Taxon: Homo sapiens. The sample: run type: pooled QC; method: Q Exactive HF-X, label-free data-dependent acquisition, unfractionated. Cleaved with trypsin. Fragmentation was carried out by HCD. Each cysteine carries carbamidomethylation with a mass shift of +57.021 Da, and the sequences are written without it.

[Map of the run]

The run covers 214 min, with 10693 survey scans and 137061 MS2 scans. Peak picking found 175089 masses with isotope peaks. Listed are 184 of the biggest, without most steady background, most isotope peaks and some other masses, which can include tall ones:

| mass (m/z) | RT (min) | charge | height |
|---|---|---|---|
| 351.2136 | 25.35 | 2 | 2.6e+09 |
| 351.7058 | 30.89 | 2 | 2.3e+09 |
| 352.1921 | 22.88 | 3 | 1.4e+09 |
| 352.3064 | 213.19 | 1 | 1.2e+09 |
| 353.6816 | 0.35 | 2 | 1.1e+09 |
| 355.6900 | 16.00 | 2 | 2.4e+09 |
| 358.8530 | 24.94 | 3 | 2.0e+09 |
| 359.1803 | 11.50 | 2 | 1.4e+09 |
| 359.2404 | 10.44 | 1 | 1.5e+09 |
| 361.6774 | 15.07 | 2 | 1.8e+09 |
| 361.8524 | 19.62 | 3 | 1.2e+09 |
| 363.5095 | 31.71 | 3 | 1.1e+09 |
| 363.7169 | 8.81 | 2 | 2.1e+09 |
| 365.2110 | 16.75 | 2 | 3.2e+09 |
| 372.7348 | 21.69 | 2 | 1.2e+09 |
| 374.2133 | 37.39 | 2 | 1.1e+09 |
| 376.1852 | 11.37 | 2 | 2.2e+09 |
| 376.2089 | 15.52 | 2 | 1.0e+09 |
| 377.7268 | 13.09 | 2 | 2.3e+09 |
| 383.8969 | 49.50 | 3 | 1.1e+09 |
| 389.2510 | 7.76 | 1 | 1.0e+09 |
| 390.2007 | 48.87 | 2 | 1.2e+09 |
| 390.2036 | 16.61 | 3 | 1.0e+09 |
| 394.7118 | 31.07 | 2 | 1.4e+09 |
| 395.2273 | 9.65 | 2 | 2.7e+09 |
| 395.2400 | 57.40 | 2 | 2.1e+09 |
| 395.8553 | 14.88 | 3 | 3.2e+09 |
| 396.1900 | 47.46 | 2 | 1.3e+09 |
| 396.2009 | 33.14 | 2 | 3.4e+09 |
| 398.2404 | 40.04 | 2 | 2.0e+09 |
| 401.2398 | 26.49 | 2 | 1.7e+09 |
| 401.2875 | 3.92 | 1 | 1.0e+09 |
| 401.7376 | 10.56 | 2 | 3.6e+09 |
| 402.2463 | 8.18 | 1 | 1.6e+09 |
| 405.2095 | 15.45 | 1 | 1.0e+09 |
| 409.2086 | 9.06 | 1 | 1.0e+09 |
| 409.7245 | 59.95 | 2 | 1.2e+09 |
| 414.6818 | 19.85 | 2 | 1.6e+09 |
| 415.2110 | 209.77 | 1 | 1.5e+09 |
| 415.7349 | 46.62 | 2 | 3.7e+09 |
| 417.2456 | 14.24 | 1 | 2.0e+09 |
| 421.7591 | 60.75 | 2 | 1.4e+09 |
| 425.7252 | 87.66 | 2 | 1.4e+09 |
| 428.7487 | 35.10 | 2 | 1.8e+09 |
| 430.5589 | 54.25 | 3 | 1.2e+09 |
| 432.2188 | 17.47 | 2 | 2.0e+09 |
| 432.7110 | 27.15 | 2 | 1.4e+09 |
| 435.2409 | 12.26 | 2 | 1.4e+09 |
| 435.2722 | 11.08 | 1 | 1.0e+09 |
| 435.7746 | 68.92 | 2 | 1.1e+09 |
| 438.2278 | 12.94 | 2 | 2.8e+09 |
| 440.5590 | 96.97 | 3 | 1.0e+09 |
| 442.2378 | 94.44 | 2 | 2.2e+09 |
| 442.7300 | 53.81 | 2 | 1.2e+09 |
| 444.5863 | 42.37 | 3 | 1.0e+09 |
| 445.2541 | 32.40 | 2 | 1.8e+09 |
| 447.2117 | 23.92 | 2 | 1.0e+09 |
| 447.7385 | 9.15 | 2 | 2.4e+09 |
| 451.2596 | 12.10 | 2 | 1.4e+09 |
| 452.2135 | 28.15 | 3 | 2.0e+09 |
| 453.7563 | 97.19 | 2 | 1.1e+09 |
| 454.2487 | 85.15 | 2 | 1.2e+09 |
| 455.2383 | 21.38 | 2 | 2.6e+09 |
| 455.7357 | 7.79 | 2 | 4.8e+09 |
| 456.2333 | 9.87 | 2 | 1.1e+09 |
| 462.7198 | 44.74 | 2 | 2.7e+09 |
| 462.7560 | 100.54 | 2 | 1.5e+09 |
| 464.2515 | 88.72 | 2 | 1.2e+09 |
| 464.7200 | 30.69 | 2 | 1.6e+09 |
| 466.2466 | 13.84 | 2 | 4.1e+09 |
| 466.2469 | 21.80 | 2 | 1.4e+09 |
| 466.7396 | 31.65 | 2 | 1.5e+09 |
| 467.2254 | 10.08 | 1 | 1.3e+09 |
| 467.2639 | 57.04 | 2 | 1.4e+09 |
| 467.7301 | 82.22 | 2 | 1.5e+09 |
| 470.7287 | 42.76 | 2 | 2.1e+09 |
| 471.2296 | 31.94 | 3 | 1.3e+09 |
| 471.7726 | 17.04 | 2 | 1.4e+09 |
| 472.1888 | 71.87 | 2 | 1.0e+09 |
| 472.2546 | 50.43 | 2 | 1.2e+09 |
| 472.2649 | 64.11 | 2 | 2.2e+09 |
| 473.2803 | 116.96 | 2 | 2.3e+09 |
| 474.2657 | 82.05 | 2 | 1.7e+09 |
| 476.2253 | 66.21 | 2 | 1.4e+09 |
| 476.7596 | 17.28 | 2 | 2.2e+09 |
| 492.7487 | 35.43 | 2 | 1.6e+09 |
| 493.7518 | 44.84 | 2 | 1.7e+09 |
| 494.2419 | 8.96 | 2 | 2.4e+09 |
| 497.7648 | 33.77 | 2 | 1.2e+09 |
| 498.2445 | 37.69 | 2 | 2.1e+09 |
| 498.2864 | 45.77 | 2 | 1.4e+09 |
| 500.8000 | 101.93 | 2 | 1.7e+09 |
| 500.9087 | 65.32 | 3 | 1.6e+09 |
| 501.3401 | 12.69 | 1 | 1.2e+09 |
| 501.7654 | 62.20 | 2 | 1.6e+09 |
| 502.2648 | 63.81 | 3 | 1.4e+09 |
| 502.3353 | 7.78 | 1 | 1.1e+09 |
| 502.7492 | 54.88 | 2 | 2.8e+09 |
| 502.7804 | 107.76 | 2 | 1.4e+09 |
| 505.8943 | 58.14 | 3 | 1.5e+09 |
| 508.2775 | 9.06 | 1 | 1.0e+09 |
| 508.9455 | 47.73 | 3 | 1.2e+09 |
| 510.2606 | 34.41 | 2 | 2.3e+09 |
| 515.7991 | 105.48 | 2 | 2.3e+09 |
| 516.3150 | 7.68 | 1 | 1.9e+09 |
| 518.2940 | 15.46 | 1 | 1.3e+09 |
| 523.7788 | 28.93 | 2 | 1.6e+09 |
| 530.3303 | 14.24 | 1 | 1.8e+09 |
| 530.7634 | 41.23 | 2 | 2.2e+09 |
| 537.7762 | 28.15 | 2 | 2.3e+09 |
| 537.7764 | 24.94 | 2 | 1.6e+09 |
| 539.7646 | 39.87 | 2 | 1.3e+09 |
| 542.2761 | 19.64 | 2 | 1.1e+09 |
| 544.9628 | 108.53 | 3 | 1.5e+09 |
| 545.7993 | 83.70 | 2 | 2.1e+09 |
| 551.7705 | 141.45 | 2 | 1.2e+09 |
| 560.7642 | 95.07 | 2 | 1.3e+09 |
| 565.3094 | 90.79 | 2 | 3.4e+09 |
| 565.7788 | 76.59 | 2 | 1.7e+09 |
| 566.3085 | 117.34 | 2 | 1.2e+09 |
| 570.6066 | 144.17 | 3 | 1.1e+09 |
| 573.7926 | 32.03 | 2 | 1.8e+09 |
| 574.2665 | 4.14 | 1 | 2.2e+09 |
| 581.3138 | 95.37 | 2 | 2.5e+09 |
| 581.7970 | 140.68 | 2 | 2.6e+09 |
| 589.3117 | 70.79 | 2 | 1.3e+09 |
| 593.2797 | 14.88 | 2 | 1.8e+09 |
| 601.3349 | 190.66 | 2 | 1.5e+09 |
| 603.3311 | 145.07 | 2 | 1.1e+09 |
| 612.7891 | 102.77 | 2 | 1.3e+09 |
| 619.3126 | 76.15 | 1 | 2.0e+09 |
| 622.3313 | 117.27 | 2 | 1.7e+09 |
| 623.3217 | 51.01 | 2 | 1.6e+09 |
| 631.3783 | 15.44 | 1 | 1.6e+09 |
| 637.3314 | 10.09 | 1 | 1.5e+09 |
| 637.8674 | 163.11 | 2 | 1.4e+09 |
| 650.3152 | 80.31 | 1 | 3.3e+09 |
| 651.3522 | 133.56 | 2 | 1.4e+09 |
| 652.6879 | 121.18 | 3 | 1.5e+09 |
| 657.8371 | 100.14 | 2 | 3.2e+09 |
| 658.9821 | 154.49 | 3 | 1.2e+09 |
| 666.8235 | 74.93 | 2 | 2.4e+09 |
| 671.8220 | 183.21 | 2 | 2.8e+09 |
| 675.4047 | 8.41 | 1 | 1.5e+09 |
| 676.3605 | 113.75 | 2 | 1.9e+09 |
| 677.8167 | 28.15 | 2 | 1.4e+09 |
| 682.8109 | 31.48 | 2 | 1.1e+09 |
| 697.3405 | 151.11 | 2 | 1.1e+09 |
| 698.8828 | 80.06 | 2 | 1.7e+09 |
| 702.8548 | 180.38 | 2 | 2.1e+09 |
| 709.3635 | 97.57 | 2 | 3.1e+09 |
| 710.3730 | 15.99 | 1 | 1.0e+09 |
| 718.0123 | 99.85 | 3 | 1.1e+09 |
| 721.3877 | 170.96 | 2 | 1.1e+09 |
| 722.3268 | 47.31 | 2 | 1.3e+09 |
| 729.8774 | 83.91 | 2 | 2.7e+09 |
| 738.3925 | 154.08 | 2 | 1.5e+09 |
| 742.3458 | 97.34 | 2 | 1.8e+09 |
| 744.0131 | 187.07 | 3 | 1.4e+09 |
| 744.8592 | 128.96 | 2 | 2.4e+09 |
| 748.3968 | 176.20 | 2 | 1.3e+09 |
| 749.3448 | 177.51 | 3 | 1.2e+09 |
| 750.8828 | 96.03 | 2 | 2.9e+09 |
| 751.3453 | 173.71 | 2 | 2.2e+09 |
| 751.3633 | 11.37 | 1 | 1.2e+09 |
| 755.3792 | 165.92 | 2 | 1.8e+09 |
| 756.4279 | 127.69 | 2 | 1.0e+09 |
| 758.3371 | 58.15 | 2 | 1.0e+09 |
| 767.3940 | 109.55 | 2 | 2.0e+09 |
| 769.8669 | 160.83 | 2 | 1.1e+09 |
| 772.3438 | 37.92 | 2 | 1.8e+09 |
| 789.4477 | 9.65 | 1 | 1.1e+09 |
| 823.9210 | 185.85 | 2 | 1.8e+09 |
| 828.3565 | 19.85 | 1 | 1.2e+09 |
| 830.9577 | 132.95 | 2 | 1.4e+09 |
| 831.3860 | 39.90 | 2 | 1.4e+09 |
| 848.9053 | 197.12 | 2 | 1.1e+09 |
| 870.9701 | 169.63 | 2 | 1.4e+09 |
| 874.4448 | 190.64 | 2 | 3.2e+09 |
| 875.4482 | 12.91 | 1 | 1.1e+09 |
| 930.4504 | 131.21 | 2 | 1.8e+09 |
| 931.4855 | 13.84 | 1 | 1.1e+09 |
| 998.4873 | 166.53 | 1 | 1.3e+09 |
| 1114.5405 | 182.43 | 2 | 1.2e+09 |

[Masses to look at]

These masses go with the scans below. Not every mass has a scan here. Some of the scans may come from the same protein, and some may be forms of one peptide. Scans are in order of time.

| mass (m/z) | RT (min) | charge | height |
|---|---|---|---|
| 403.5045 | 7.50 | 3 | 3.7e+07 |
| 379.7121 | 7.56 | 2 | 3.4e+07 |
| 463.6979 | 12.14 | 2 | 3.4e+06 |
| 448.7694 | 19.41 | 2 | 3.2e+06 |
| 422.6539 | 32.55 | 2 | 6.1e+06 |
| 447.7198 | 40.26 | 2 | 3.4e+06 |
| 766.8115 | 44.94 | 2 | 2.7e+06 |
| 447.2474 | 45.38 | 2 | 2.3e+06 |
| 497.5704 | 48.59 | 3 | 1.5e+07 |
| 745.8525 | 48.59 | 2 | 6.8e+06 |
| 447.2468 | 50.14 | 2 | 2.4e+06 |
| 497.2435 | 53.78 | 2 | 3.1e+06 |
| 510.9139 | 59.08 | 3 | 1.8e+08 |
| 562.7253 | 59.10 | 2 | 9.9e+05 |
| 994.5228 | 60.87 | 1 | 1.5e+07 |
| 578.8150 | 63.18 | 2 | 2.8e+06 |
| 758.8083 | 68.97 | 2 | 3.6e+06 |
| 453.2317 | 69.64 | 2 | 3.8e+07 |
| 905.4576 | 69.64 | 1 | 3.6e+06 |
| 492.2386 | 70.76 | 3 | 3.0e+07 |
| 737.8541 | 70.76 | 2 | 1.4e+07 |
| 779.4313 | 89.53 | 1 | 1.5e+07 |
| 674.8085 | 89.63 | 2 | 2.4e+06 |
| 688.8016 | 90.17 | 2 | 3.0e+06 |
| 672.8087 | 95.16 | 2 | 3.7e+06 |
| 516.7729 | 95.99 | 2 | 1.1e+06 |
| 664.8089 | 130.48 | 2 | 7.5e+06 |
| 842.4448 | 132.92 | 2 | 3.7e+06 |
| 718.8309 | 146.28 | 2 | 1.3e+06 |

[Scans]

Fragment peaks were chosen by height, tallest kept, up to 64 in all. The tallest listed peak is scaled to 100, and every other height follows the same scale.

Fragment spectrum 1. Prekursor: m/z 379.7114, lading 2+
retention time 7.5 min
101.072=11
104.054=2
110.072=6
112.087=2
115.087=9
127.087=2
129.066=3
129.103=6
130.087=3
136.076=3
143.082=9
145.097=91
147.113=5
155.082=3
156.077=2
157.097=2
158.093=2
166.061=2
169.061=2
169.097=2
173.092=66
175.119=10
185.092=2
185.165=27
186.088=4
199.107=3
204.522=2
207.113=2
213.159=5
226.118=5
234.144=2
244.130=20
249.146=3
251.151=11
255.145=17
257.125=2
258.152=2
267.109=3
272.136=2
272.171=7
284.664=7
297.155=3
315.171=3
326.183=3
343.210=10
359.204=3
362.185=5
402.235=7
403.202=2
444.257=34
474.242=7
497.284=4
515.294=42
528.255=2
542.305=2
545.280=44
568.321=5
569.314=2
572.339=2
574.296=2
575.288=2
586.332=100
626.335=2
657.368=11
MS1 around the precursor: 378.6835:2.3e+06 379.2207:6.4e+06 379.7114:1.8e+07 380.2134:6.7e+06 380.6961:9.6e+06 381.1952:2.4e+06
Ion assignments: 175.119 y1 +R, 272.171 y2 +P, 343.210 y3 +A, 444.257 y4 +T, 515.294 y5 +A, 258.152 y5++, 586.332 y6 +A, 657.368 y7 +A, 173.092 b2 +TA, 244.130 b3 +A, 315.171 b4 +A, 158.093 y1-NH3, 255.145 y2-NH3, 326.183 y3-NH3, 497.284 y5-H2O, 249.146 y5-H2O++, 568.321 y6-H2O, 284.664 y6-H2O++, 155.082 b2-H2O, 226.118 b3-H2O, 297.155 b4-H2O, 145.097 a2, 115.087 internal AA-CO, 143.082 internal AA, 169.097 internal AP, 112.087 Imm-R-NH3
Interpretation: TAAATAPR
Certainty: secure
Source protein: Succinate dehydrogenase [ubiquinone] iron-sulfur subunit, mitochondrial (SDHB, P21912)

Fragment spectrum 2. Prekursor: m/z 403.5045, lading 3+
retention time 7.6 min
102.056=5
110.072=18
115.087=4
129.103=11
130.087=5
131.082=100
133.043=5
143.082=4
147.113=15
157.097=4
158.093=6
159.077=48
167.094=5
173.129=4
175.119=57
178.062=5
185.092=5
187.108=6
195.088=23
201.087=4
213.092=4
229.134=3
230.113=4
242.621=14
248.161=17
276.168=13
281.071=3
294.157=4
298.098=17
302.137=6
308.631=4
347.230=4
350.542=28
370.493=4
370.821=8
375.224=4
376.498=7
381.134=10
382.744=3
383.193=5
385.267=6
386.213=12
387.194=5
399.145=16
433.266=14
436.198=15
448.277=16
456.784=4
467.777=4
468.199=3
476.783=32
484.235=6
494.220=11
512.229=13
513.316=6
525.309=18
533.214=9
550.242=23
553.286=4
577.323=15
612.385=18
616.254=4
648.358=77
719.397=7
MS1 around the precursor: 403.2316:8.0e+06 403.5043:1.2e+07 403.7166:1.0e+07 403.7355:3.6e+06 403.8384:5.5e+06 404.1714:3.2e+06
Ion assignments: 175.119 y1 +R, 276.168 y2 +T, 436.198 y3 +C, 550.242 y4 +N, 298.098 b2 +CH, 399.145 b3 +T, 512.229 b4 +I, 158.093 y1-NH3, 533.214 y4-NH3, 381.134 b3-H2O, 494.220 b4-H2O, 133.043 a1, 484.235 a4, 110.072 Imm-H
Interpretation: CHTIM[+15.9949]NCTR
Certainty: secure
Source protein: Succinate dehydrogenase [ubiquinone] iron-sulfur subunit, mitochondrial (SDHB, P21912)

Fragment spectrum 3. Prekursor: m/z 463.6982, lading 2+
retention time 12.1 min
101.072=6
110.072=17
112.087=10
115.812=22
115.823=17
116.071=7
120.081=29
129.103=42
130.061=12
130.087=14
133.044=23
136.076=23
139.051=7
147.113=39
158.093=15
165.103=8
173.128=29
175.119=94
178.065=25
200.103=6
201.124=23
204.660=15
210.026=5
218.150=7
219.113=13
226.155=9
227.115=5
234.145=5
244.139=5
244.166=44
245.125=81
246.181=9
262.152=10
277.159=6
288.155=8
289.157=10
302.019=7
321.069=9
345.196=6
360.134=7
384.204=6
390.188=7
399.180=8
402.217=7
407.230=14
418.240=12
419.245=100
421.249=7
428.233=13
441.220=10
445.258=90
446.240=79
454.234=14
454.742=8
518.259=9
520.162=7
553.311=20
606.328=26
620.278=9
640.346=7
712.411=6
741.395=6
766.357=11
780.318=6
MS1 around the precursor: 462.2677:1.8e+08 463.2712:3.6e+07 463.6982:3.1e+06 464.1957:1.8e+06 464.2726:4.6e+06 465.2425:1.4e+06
Ion assignments: 147.113 y1 +K, 244.166 y2 +P, 407.230 y3 +Y, 606.328 y5 +AQ, 766.357 y6 +C, 321.069 b2 +CC, 520.162 b4 +AQ, 129.103 y1-H2O, 130.087 y1-NH3, 226.155 y2-H2O, 518.259 y4-NH3, 133.044 a1, 101.072 Imm-Q, 136.076 Imm-Y
Interpretation: CCAQYPK
Certainty: secure
Source protein: Cx9C motif-containing protein 4 (CMC4, P56277)

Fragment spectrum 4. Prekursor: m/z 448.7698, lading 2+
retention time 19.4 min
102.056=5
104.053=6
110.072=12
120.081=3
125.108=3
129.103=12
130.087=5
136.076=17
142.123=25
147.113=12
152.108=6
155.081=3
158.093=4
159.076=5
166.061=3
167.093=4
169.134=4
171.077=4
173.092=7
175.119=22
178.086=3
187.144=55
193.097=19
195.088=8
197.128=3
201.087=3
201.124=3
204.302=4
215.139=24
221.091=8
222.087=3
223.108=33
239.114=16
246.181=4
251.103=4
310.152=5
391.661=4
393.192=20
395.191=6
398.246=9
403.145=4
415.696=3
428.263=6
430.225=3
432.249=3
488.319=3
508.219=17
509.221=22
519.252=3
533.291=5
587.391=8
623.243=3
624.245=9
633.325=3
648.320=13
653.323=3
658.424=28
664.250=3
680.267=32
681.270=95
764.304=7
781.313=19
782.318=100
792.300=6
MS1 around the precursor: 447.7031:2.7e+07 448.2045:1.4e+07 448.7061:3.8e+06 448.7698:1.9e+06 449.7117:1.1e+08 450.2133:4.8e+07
Ion assignments: 175.119 y1 +R, 488.319 y4 +ILS, 587.391 y5 +V, 658.424 y6 +A, 398.246 y7++ +H, 239.114 b2 +TH, 310.152 b3 +A, 158.093 y1-NH3, 110.072 Imm-H
Interpretation: THAVILSR
Certainty: favoured
Source protein: Secernin-2 (SCRN2, Q96FV2), if the peptide is right

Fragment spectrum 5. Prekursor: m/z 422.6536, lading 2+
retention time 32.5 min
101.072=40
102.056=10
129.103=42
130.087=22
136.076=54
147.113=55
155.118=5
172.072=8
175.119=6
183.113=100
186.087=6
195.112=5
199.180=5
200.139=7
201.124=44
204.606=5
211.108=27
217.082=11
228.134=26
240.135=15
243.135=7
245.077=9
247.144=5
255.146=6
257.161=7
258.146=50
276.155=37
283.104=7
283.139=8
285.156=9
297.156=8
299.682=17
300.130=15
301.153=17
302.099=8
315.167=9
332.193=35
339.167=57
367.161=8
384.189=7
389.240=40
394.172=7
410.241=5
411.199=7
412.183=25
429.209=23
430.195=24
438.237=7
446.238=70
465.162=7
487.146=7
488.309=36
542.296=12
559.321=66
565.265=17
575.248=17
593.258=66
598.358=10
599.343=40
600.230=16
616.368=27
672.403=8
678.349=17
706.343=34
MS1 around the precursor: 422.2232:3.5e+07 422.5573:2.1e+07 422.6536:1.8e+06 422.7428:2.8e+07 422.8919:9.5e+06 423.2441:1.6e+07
Ion assignments: no ion series assigned
Interpretation: not identified

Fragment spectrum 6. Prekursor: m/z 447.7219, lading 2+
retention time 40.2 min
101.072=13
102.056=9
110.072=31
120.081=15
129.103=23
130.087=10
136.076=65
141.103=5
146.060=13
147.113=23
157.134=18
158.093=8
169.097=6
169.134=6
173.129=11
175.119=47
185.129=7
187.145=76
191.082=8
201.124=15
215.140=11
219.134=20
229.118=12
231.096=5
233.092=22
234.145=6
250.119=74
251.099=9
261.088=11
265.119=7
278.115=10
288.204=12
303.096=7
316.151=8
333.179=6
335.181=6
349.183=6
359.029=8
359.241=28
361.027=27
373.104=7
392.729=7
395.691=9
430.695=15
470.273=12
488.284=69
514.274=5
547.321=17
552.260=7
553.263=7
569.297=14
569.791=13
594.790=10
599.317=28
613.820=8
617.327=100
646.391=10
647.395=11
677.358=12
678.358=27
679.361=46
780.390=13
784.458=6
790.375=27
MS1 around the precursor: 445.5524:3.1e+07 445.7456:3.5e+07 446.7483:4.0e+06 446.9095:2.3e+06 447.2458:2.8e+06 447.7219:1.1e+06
Ion assignments: 175.119 y1 +R, 288.204 y2 +L, 359.241 y3 +A, 488.284 y4 +E, 617.327 y5 +E, 780.390 y6 +Y, 278.115 b2 +NY, 158.093 y1-NH3, 470.273 y4-H2O, 599.317 y5-H2O, 261.088 b2-NH3, 250.119 a2, 157.134 internal AL-CO, 185.129 internal AL, 102.056 Imm-E, 136.076 Imm-Y
Interpretation: NYEEALR
Certainty: secure
Source protein: Vacuolar protein sorting-associated protein 4A (VPS4A, Q9UN37)

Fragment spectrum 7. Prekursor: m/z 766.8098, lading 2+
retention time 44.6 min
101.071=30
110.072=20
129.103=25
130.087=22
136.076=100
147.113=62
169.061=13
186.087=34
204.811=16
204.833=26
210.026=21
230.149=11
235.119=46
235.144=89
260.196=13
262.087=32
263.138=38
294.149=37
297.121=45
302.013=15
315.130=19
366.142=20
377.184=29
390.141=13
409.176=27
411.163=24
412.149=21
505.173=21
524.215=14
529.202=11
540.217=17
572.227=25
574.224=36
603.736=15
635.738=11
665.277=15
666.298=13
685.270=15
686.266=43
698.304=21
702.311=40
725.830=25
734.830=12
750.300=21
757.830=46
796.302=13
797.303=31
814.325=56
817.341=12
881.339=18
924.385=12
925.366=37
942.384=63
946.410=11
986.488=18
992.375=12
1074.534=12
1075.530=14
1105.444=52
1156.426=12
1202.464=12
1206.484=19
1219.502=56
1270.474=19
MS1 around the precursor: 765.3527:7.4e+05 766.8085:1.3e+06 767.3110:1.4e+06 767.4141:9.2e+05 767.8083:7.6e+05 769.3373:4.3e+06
Ion assignments: 147.113 y1 +K, 294.149 y2 +M[+15.9949], 409.176 y3 +D, 540.217 y4 +M, 881.339 y7 +DPE, 1156.426 y9 +M[+15.9949]Q, 1270.474 y10 +N, 635.738 y10++, 685.270 y11++ +V, 263.138 b2 +YV, 377.184 b3 +N, 524.215 b4 +M[+15.9949], 129.103 y1-H2O, 130.087 y1-NH3, 230.149 y2-CH4SO, 702.311 y6-CH4SO, 817.341 y7-CH4SO, 992.375 y8-NH3, 1206.484 y10-CH4SO, 235.144 a2, 390.141 internal NM[+15.9949]Q, 505.173 internal NM[+15.9949]QD, 101.071 Imm-Q, 136.076 Imm-Y
Interpretation: YVNM[+15.9949]QDPEMDM[+15.9949]K
Certainty: secure
Source protein: NADH dehydrogenase [ubiquinone] iron-sulfur protein 8, mitochondrial (NDUFS8, O00217)

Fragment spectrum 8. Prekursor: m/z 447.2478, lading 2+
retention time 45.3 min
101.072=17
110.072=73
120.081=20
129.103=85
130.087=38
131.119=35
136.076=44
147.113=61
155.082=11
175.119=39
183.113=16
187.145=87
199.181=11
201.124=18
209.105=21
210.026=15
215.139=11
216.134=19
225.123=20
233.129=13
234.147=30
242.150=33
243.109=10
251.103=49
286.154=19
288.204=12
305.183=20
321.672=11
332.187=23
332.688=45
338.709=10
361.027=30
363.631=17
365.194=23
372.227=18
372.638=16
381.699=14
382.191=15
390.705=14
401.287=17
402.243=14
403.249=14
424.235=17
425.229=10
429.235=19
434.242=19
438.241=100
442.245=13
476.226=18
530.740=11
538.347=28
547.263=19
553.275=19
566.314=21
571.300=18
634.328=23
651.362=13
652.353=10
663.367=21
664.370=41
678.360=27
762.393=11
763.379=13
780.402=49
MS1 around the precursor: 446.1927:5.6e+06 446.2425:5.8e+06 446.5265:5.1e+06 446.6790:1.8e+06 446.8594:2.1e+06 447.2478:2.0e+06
Ion assignments: 175.119 y1 +R, 780.402 y6, 390.705 y6++, 242.150 b2 +IQ, 634.328 y5-H2O, 762.393 y6-H2O, 763.379 y6-NH3, 381.699 y6-H2O++, 382.191 y6-NH3++, 225.123 b2-NH3, 438.241 precursor-H2O++, 101.072 Imm-Q
Interpretation: IQSIW[+3.9949]SR
Certainty: uncertain
Source protein: Histone deacetylase 7 (HDAC7, Q8WUI4) (or a close relative), if the peptide is right

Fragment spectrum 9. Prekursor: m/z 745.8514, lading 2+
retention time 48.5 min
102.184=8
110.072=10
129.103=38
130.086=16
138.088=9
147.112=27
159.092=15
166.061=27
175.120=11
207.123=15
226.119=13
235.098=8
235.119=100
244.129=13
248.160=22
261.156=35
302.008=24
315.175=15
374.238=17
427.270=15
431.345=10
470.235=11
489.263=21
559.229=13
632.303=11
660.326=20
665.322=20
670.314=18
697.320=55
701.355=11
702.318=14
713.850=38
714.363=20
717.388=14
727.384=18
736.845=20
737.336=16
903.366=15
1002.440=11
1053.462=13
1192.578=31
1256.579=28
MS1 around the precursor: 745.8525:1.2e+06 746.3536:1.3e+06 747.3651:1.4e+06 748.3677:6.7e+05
Ion assignments: 147.112 y1 +K, 261.156 y2 +N, 374.238 y3 +L, 489.263 y4 +D, 717.388 y6 +EV, 1256.579 y10, 697.320 y11++ +H, 235.119 b2 +PH, 903.366 b7, 1002.440 b8 +V, 559.229 b9++ +D, 129.103 y1-H2O, 130.086 y1-NH3, 244.129 y2-NH3, 1192.578 y10-CH4SO, 665.322 y11-CH4SO++, 1053.462 b9-CH4SO, 207.123 a2, 713.850 precursor-CH4SO++, 736.845 precursor-H2O++, 737.336 precursor-NH3++, 110.072 Imm-H
Interpretation: PHM[+15.9949]QTYEVDLNK
Certainty: secure
Source protein: Succinate dehydrogenase [ubiquinone] iron-sulfur subunit, mitochondrial (SDHB, P21912)

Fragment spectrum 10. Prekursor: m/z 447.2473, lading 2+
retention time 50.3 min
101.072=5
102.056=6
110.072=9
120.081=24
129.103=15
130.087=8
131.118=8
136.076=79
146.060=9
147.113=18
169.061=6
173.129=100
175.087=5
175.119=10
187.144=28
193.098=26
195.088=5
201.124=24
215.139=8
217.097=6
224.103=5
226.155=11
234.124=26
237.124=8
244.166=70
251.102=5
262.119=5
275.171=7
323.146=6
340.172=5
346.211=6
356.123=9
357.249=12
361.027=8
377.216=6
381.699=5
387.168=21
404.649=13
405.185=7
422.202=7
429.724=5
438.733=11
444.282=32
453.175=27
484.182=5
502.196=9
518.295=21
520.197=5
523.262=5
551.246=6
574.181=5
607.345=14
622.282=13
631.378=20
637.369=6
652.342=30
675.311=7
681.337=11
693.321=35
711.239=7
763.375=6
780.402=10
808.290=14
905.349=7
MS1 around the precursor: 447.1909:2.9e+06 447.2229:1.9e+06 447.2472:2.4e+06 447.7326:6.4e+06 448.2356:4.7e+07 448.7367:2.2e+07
Ion assignments: 175.119 y1 +R, 652.342 y5, 780.402 y6 +Q, 763.375 y6-NH3, 381.699 y6-H2O++, 438.733 precursor-NH3++, 101.072 Imm-Q
Interpretation: IQSIW[+3.9949]SR
Certainty: outside chance
Source protein: Histone deacetylase 7 (HDAC7, Q8WUI4) (or a close relative), if the peptide is right

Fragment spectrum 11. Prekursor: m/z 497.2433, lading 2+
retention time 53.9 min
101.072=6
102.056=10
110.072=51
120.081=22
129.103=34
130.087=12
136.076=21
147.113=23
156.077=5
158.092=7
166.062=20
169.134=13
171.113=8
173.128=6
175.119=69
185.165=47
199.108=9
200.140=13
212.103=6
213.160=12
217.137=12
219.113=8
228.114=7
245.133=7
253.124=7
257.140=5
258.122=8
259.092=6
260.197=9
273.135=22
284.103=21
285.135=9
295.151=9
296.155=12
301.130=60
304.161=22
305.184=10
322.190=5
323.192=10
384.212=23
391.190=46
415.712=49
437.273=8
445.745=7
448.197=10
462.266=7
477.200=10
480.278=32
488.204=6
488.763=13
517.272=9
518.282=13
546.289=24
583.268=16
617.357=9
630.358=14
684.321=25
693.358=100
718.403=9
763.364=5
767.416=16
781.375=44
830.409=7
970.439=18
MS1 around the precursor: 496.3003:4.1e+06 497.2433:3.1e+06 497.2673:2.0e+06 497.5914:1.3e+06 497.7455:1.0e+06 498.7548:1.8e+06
Ion assignments: 175.119 y1 +R, 304.161 y2 +E, 546.289 y4 +LE, 693.358 y5 +F, 830.409 y6 +H, 415.712 y6++, 301.130 b2 +YH, 448.197 b3 +F, 158.092 y1-NH3, 273.135 a2, 102.056 Imm-E, 110.072 Imm-H, 120.081 Imm-F, 136.076 Imm-Y
Interpretation: YHFLEER
Certainty: secure
Source protein: Asparaginyl-tRNA synthetase (NARS2, Q96I59)

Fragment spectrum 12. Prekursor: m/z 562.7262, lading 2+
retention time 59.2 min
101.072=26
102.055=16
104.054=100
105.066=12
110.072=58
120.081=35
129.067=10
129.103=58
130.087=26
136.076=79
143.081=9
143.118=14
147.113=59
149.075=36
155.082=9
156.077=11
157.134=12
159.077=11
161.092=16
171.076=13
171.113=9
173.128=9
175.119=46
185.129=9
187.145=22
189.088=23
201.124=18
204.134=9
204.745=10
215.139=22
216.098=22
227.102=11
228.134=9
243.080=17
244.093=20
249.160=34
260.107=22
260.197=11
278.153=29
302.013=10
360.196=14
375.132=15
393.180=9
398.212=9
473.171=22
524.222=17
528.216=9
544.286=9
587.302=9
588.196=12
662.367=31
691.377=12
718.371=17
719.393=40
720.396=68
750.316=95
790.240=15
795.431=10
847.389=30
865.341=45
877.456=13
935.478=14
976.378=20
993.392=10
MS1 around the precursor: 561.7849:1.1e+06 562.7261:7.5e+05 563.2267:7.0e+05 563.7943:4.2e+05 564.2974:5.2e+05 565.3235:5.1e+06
Ion assignments: 147.113 y1 +K, 278.153 y2 +M, 393.180 y3 +D, 524.222 y4 +M, 750.316 y6 +PE, 865.341 y7 +D, 260.107 b2 +MQ, 375.132 b3 +D, 129.103 y1-H2O, 130.087 y1-NH3, 976.378 y8-NH3, 243.080 b2-NH3, 473.171 internal DPEM, 101.072 Imm-Q, 102.055 Imm-E, 104.054 Imm-M
Interpretation: MQDPEMDMK
Certainty: secure
Source protein: NADH dehydrogenase [ubiquinone] iron-sulfur protein 8, mitochondrial (NDUFS8, O00217)

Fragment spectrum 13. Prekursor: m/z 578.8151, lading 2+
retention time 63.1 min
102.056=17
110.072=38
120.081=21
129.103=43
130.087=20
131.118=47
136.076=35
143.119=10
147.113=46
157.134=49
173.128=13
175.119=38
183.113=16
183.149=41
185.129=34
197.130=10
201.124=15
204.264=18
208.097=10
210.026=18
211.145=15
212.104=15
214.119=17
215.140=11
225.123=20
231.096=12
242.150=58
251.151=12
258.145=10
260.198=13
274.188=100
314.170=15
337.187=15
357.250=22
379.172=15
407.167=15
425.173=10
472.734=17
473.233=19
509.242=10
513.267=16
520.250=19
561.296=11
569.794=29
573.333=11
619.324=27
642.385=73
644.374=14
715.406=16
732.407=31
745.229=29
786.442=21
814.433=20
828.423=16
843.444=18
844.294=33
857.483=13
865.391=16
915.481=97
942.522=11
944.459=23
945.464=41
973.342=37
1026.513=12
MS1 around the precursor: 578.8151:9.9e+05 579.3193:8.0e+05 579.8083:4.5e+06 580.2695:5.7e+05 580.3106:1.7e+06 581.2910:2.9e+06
Ion assignments: 147.113 y1 +K, 260.198 y2 +I, 357.250 y3 +P, 642.385 y6 +PTS, 814.433 y8 +GD, 915.481 y9 +T, 242.150 b2 +LQ, 129.103 y1-H2O, 130.087 y1-NH3, 1026.513 y10-NH3, 513.267 y10-H2O++, 225.123 b2-NH3
Interpretation: LQTGDPTSPIK
Certainty: secure
Source protein: Microtubule-associated tumor suppressor candidate 2 (MTUS2, Q5JR59)

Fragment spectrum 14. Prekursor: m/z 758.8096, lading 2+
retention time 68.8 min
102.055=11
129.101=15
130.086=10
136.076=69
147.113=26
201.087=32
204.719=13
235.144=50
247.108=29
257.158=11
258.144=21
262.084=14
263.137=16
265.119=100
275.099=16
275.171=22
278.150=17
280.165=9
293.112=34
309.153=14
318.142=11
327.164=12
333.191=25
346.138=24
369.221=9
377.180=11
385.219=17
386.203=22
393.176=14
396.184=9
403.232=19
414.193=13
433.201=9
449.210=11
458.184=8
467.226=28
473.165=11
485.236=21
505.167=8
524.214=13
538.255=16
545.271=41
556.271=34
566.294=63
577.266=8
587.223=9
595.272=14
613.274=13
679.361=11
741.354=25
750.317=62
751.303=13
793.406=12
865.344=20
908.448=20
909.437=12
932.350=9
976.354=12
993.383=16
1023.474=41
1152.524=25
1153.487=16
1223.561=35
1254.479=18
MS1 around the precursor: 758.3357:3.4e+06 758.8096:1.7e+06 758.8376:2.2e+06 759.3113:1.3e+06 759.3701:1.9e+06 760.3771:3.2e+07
Against scan 7, the neutral mass is about 16.00 Da lighter. Recurring here: scan 7's b2, b3, b4 and y1. Moved by the same mass: that scan's y2 to 278.150, y3 to 393.176, y7 to 865.344, y10 to 1254.479.
Ion assignments: 147.113 y1 +K, 278.150 y2 +M, 393.176 y3 +D, 750.317 y6 +PEM, 865.344 y7 +D, 1254.479 y10 +NM[+15.9949]Q, 263.137 b2 +YV, 377.180 b3 +N, 524.214 b4 +M[+15.9949], 993.383 b8, 129.101 y1-H2O, 130.086 y1-NH3, 976.354 b8-NH3, 235.144 a2, 473.165 internal DPEM, 505.167 internal NM[+15.9949]QD, 102.055 Imm-E, 136.076 Imm-Y
Interpretation: YVNM[+15.9949]QDPEMDMK
Certainty: secure
Source protein: NADH dehydrogenase [ubiquinone] iron-sulfur protein 8, mitochondrial (NDUFS8, O00217)

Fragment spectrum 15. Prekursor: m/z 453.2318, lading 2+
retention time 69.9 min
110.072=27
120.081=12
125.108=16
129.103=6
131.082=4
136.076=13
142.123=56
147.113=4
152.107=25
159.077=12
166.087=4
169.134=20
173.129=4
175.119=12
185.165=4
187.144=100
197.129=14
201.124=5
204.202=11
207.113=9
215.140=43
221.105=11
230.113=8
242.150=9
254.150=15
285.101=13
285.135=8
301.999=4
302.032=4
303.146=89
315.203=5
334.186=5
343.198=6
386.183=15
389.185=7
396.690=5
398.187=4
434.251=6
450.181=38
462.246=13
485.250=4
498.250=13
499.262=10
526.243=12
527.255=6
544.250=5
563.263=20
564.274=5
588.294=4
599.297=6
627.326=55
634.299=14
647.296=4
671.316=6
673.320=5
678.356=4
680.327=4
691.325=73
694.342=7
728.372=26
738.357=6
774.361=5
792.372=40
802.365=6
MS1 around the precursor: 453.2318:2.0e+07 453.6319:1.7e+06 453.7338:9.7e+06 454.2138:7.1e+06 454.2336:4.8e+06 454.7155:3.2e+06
Ion assignments: 175.119 y1 +R, 450.181 y3 +CD, 634.299 y5 +LA, 691.325 y6 +G, 792.372 y7 +T, 396.690 y7++, 215.140 b2 +LT, 673.320 y6-H2O, 774.361 y7-H2O, 197.129 b2-H2O, 254.150 b3-H2O, 187.144 a2, 242.150 internal GLA, 343.198 internal TGLA
Interpretation: LTGLACDR
Certainty: probable
Competing matches: LTGALCDR [outside chance]
These differ by one swap of neighbours.
Source protein: PAN2-PAN3 deadenylation complex catalytic subunit PAN2 (PAN2, Q504Q3)

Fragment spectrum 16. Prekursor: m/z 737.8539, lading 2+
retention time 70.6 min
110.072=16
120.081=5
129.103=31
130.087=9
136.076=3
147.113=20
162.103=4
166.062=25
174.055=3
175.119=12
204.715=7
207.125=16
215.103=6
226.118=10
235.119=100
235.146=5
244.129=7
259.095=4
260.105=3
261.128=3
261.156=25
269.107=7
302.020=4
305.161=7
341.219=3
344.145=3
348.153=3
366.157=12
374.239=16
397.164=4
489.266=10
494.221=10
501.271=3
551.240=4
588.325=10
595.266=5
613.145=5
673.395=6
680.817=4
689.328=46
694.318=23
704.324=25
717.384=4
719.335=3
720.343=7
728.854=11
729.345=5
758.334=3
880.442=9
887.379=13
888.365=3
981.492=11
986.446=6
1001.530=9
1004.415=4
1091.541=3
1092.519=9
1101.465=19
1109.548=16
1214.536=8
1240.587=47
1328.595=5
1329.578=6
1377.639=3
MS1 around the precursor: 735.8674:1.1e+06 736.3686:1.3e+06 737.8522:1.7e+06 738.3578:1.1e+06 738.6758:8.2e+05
Relative to scan 9, this peptide measures about 16.00 Da lighter. Recurring here: scan 9's b2, y1, y2, y3, y4 and y6. Shifted by that mass, divided by the ion's charge: that scan's b7 to 887.379, b8 to 986.446, b9++ to 551.240, y10 to 1240.587, y11++ to 689.328.
Ion assignments: 147.113 y1 +K, 261.156 y2 +N, 374.239 y3 +L, 489.266 y4 +D, 717.384 y6 +EV, 880.442 y7 +Y, 981.492 y8 +T, 1109.548 y9 +Q, 1240.587 y10 +M, 1377.639 y11 +H, 689.328 y11++, 235.119 b2 +PH, 366.157 b3 +M, 494.221 b4 +Q, 595.266 b5 +T, 758.334 b6 +Y, 887.379 b7 +E, 986.446 b8 +V, 1101.465 b9 +D, 551.240 b9++, 1214.536 b10 +L, 1328.595 b11 +N, 129.103 y1-H2O, 130.087 y1-NH3, 244.129 y2-NH3, 1091.541 y9-H2O, 1092.519 y9-NH3, 680.817 y11-NH3++, 348.153 b3-H2O, 207.125 a2, 728.854 precursor-H2O++, 729.345 precursor-NH3++, 215.103 internal VD, 260.105 internal MQ, 269.107 internal HM, 344.145 internal EVD, 397.164 internal HMQ, 110.072 Imm-H, 136.076 Imm-Y
Interpretation: PHMQTYEVDLNK
Certainty: secure
Source protein: Succinate dehydrogenase [ubiquinone] iron-sulfur subunit, mitochondrial (SDHB, P21912)

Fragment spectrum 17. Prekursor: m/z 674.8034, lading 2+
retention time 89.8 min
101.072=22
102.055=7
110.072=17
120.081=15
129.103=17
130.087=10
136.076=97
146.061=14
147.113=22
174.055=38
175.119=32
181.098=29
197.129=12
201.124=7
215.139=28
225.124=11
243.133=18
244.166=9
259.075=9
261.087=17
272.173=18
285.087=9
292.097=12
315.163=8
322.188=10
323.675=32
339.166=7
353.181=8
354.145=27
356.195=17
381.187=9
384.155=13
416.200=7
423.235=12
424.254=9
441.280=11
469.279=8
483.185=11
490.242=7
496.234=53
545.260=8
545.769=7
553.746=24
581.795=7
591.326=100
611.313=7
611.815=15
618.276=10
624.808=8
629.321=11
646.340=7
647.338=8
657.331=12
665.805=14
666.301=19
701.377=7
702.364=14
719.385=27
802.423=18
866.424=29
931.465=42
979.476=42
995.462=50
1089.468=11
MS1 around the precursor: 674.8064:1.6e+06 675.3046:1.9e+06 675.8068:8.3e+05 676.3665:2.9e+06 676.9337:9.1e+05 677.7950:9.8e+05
Ion assignments: 175.119 y1 +R, 322.188 y2 +F, 423.235 y3 +T, 591.326 y5 +PA, 719.385 y6 +Q, 866.424 y7 +M[+15.9949], 995.462 y8 +E, 354.145 b2 +YW[+3.9949], 483.185 b3 +E, 701.377 y6-H2O, 702.364 y6-NH3, 802.423 y7-CH4SO, 931.465 y8-CH4SO, 665.805 precursor-H2O++, 101.072 Imm-Q, 102.055 Imm-E, 120.081 Imm-F, 136.076 Imm-Y, 666.301 precursor-H2O++ isotope
Interpretation: YW[+3.9949]EM[+15.9949]QPATFR
Certainty: probable
Source protein: Asporin (ASPN, Q9BXN1)

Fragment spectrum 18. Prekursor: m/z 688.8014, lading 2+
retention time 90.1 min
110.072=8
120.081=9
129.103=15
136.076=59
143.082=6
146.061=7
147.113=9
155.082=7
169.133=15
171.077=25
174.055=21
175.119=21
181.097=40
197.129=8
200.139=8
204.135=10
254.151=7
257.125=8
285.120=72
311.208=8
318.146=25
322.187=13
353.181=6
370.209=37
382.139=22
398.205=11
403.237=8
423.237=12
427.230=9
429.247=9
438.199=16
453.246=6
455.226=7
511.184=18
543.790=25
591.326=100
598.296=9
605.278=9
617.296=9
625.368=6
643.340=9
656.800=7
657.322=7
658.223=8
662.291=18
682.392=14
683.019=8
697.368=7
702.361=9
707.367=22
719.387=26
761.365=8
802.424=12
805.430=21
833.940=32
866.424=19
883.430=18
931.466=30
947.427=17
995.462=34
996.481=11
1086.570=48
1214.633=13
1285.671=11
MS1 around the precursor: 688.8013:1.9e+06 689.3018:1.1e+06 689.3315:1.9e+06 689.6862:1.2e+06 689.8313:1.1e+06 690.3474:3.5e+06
Relative to scan 17, this peptide measures about 28.00 Da heavier. The peaks in common include that scan's y1, y2, y3, y5, y6, y7 and y8. Shifted by that mass: that scan's b2 to 382.139, b3 to 511.184.
Ion assignments: 175.119 y1 +R, 322.187 y2 +F, 423.237 y3 +T, 591.326 y5 +PA, 719.387 y6 +Q, 866.424 y7 +M[+15.9949], 995.462 y8 +E, 382.139 b2 +YW[+31.9898], 511.184 b3 +E, 658.223 b4 +M[+15.9949], 702.361 y6-NH3, 802.424 y7-CH4SO, 931.466 y8-CH4SO, 656.800 precursor-CH4SO++, 398.205 internal QPAT, 120.081 Imm-F, 136.076 Imm-Y
Interpretation: YW[+31.9898]EM[+15.9949]QPATFR
Certainty: probable
Source protein: Asporin (ASPN, Q9BXN1)

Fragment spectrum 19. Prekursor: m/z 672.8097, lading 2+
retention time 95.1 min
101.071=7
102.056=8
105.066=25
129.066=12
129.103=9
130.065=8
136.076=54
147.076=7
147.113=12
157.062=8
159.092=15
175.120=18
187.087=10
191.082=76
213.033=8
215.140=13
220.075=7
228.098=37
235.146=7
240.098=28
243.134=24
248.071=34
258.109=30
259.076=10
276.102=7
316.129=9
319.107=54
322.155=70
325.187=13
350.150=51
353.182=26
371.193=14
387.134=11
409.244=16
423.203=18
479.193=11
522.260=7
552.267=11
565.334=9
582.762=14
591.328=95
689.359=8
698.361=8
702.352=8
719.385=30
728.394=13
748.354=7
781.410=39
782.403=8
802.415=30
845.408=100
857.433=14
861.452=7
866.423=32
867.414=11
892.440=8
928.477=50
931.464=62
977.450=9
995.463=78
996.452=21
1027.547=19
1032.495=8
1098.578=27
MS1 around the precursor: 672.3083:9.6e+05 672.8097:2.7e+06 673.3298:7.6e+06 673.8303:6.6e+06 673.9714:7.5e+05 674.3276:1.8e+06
Relative to scan 17, the neutral mass is about 3.99 Da lighter. Shared peaks include scan 17's y1, y5, y6, y7 and y8. Shifted by that mass: that scan's b2 to 350.150, b3 to 479.193.
Ion assignments: 175.120 y1 +R, 591.328 y5, 719.385 y6 +Q, 866.423 y7 +M[+15.9949], 995.463 y8 +E, 350.150 b2 +YW, 479.193 b3 +E, 702.352 y6-NH3, 931.464 y8-CH4SO, 977.450 y8-H2O, 582.762 y9-NH3++, 322.155 a2, 101.071 Imm-Q, 102.056 Imm-E, 136.076 Imm-Y, 159.092 Imm-W
Interpretation: YWEM[+15.9949]QPATFR
Certainty: secure
Source protein: Asporin (ASPN, Q9BXN1)
Probably mixed in: SCAVAEYGVYVK, 2+, precursor 673.33. Ions: 147.113 y1, 248.071 b2, 319.107 b3, 409.244 y3, 565.334 y5, 928.477 y8, 1027.547 y9, 1098.578 y10

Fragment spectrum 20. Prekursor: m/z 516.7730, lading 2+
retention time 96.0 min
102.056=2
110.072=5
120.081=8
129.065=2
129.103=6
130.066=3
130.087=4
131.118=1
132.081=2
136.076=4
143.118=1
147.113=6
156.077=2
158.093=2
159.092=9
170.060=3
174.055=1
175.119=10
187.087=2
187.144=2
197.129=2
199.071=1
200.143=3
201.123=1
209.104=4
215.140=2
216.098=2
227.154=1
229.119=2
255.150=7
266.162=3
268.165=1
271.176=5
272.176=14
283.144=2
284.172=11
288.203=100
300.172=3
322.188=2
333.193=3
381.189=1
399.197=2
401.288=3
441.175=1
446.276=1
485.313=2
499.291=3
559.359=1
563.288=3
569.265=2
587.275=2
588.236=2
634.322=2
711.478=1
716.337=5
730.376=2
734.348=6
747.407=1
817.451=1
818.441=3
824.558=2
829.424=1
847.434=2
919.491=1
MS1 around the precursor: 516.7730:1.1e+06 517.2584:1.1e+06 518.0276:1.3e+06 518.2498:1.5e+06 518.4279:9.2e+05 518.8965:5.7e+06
Ion assignments: 147.113 y1 +K, 333.193 y2 +W, 446.276 y3 +L, 559.359 y4 +L, 817.451 y6 +EE, 216.098 b2 +TN, 587.275 b5 +EEL, 129.103 y1-H2O, 130.087 y1-NH3, 199.071 b2-NH3, 569.265 b5-H2O, 102.056 Imm-E, 159.092 Imm-W
Interpretation: TNEELLWK
Certainty: probable
Source protein: Microtubule-associated tumor suppressor candidate 2 (MTUS2, Q5JR59)

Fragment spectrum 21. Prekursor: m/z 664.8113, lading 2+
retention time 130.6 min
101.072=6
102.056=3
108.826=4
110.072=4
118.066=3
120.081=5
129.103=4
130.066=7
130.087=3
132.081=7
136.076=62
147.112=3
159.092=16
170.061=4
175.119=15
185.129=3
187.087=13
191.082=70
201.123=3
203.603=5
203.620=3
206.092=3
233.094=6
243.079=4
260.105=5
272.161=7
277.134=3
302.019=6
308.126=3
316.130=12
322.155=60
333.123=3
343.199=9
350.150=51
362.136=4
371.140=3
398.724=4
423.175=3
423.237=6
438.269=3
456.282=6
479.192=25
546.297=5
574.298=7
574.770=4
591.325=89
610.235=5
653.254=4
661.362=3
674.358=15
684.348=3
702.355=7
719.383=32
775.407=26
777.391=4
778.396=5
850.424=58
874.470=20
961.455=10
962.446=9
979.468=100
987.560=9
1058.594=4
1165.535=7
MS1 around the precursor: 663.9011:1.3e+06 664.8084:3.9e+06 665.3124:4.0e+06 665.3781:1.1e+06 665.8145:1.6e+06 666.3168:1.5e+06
Relative to scan 19, this peptide measures about 16.00 Da lighter. Recurring here: that scan's b2, b3, y1, y5 and y6. Moved by the same mass: scan 19's y7 to 850.424, y8 to 979.468.
Ion assignments: 175.119 y1 +R, 423.237 y3 +TF, 591.325 y5 +PA, 719.383 y6 +Q, 850.424 y7 +M, 979.468 y8 +E, 350.150 b2 +YW, 479.192 b3 +E, 610.235 b4 +M, 574.298 y5-NH3, 702.355 y6-NH3, 961.455 y8-H2O, 962.446 y8-NH3, 322.155 a2, 260.105 internal MQ, 316.130 internal WE, 101.072 Imm-Q, 102.056 Imm-E, 120.081 Imm-F, 136.076 Imm-Y, 159.092 Imm-W
Interpretation: YWEMQPATFR
Certainty: secure
Source protein: Asporin (ASPN, Q9BXN1)
Probably mixed in: SALALVTGAGSGIGR, 2+, precursor 665.38. Ions: 272.161 b3, 343.199 b4, 456.282 b5, 546.297 y6, 674.358 y8, 775.407 y9, 874.470 y10, 987.560 y11, 1058.594 y12

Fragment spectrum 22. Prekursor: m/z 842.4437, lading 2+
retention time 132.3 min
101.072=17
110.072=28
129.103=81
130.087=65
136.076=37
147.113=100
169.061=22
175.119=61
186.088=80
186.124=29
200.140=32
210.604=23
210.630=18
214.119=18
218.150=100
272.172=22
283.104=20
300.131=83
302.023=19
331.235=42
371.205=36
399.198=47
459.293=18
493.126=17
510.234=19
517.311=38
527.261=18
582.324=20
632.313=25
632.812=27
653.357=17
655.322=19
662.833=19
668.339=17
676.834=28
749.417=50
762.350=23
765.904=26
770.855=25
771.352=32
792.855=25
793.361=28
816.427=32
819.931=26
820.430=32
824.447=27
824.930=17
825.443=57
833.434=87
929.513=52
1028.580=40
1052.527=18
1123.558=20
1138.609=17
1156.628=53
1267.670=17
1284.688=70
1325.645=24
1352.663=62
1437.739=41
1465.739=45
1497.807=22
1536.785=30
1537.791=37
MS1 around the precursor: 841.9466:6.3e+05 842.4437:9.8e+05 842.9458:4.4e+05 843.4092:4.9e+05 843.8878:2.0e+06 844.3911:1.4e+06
Ion assignments: no ion series assigned
Interpretation: no reliable match

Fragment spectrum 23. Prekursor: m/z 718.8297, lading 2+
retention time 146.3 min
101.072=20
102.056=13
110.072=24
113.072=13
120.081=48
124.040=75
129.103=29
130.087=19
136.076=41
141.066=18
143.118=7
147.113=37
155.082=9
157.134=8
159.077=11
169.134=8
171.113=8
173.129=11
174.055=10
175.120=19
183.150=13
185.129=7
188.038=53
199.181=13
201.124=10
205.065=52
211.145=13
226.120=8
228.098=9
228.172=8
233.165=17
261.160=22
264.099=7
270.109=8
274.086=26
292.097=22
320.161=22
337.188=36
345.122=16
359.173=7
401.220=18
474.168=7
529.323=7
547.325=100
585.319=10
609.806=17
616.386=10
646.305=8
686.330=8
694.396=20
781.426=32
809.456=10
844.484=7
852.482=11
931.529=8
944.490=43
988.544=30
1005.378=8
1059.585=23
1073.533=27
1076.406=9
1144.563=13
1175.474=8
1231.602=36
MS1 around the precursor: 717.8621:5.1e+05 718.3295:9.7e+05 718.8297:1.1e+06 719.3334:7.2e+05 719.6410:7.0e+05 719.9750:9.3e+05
Ion assignments: no ion series assigned
Interpretation: none found

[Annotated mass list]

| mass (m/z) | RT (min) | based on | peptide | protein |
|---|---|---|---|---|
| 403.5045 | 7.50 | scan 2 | CHTIM[+15.9949]NCTR | SDHB |
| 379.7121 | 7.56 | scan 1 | TAAATAPR | SDHB |
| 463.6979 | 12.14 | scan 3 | CCAQYPK | CMC4 |
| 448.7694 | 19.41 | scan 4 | THAVILSR (uncertain) | SCRN2, if the peptide is right |
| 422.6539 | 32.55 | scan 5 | unassigned | - |
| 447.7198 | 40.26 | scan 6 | NYEEALR | VPS4A |
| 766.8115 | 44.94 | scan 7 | YVNM[+15.9949]QDPEMDM[+15.9949]K | NDUFS8 |
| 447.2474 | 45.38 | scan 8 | IQSIW[+3.9949]SR (uncertain) | HDAC7 (or a close relative), if the peptide is right |
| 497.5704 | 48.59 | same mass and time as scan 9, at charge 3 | PHM[+15.9949]QTYEVDLNK | SDHB |
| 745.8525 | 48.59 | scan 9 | PHM[+15.9949]QTYEVDLNK | SDHB |
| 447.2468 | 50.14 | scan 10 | IQSIW[+3.9949]SR (only a guess) | HDAC7 (or a close relative), if the peptide is right |
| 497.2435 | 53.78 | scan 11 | YHFLEER | NARS2 |
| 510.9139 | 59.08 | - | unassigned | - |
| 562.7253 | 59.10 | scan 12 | MQDPEMDMK | NDUFS8 |
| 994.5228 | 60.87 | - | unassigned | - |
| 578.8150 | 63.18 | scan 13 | LQTGDPTSPIK | MTUS2 |
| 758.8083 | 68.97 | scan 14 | YVNM[+15.9949]QDPEMDMK | NDUFS8 |
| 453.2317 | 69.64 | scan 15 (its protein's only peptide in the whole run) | LTGLACDR | PAN2 (rests on one peptide) |
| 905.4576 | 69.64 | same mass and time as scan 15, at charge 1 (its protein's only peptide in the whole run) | LTGLACDR | PAN2 (rests on one peptide) |
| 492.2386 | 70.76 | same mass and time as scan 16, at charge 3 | PHMQTYEVDLNK | SDHB |
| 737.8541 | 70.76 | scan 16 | PHMQTYEVDLNK | SDHB |
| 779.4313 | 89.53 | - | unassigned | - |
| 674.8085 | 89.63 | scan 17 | YW[+3.9949]EM[+15.9949]QPATFR | ASPN |
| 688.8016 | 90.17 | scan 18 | YW[+31.9898]EM[+15.9949]QPATFR | ASPN |
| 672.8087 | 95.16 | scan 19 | YWEM[+15.9949]QPATFR | ASPN |
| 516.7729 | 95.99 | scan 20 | TNEELLWK | MTUS2 |
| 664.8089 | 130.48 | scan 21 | YWEMQPATFR | ASPN |
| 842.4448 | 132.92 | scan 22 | unassigned | - |
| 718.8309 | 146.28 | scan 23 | unassigned | - |

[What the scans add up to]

- Scans 1, 2, 9 and 16: 3 peptides of Succinate dehydrogenase [ubiquinone] iron-sulfur subunit, mitochondrial (SDHB, P21912). These scans cover residues 31-38, 56-67 and 243-251 of its 280 residues.
- Scans 7, 12 and 14: 2 peptides of NADH dehydrogenase [ubiquinone] iron-sulfur protein 8, mitochondrial (NDUFS8, O00217). These scans cover residues 38-49 of its 210 residues.
- Scans 13 and 20: 2 peptides of Microtubule-associated tumor suppressor candidate 2 (MTUS2, Q5JR59). These scans cover residues 1325-1343 of its 1369 residues.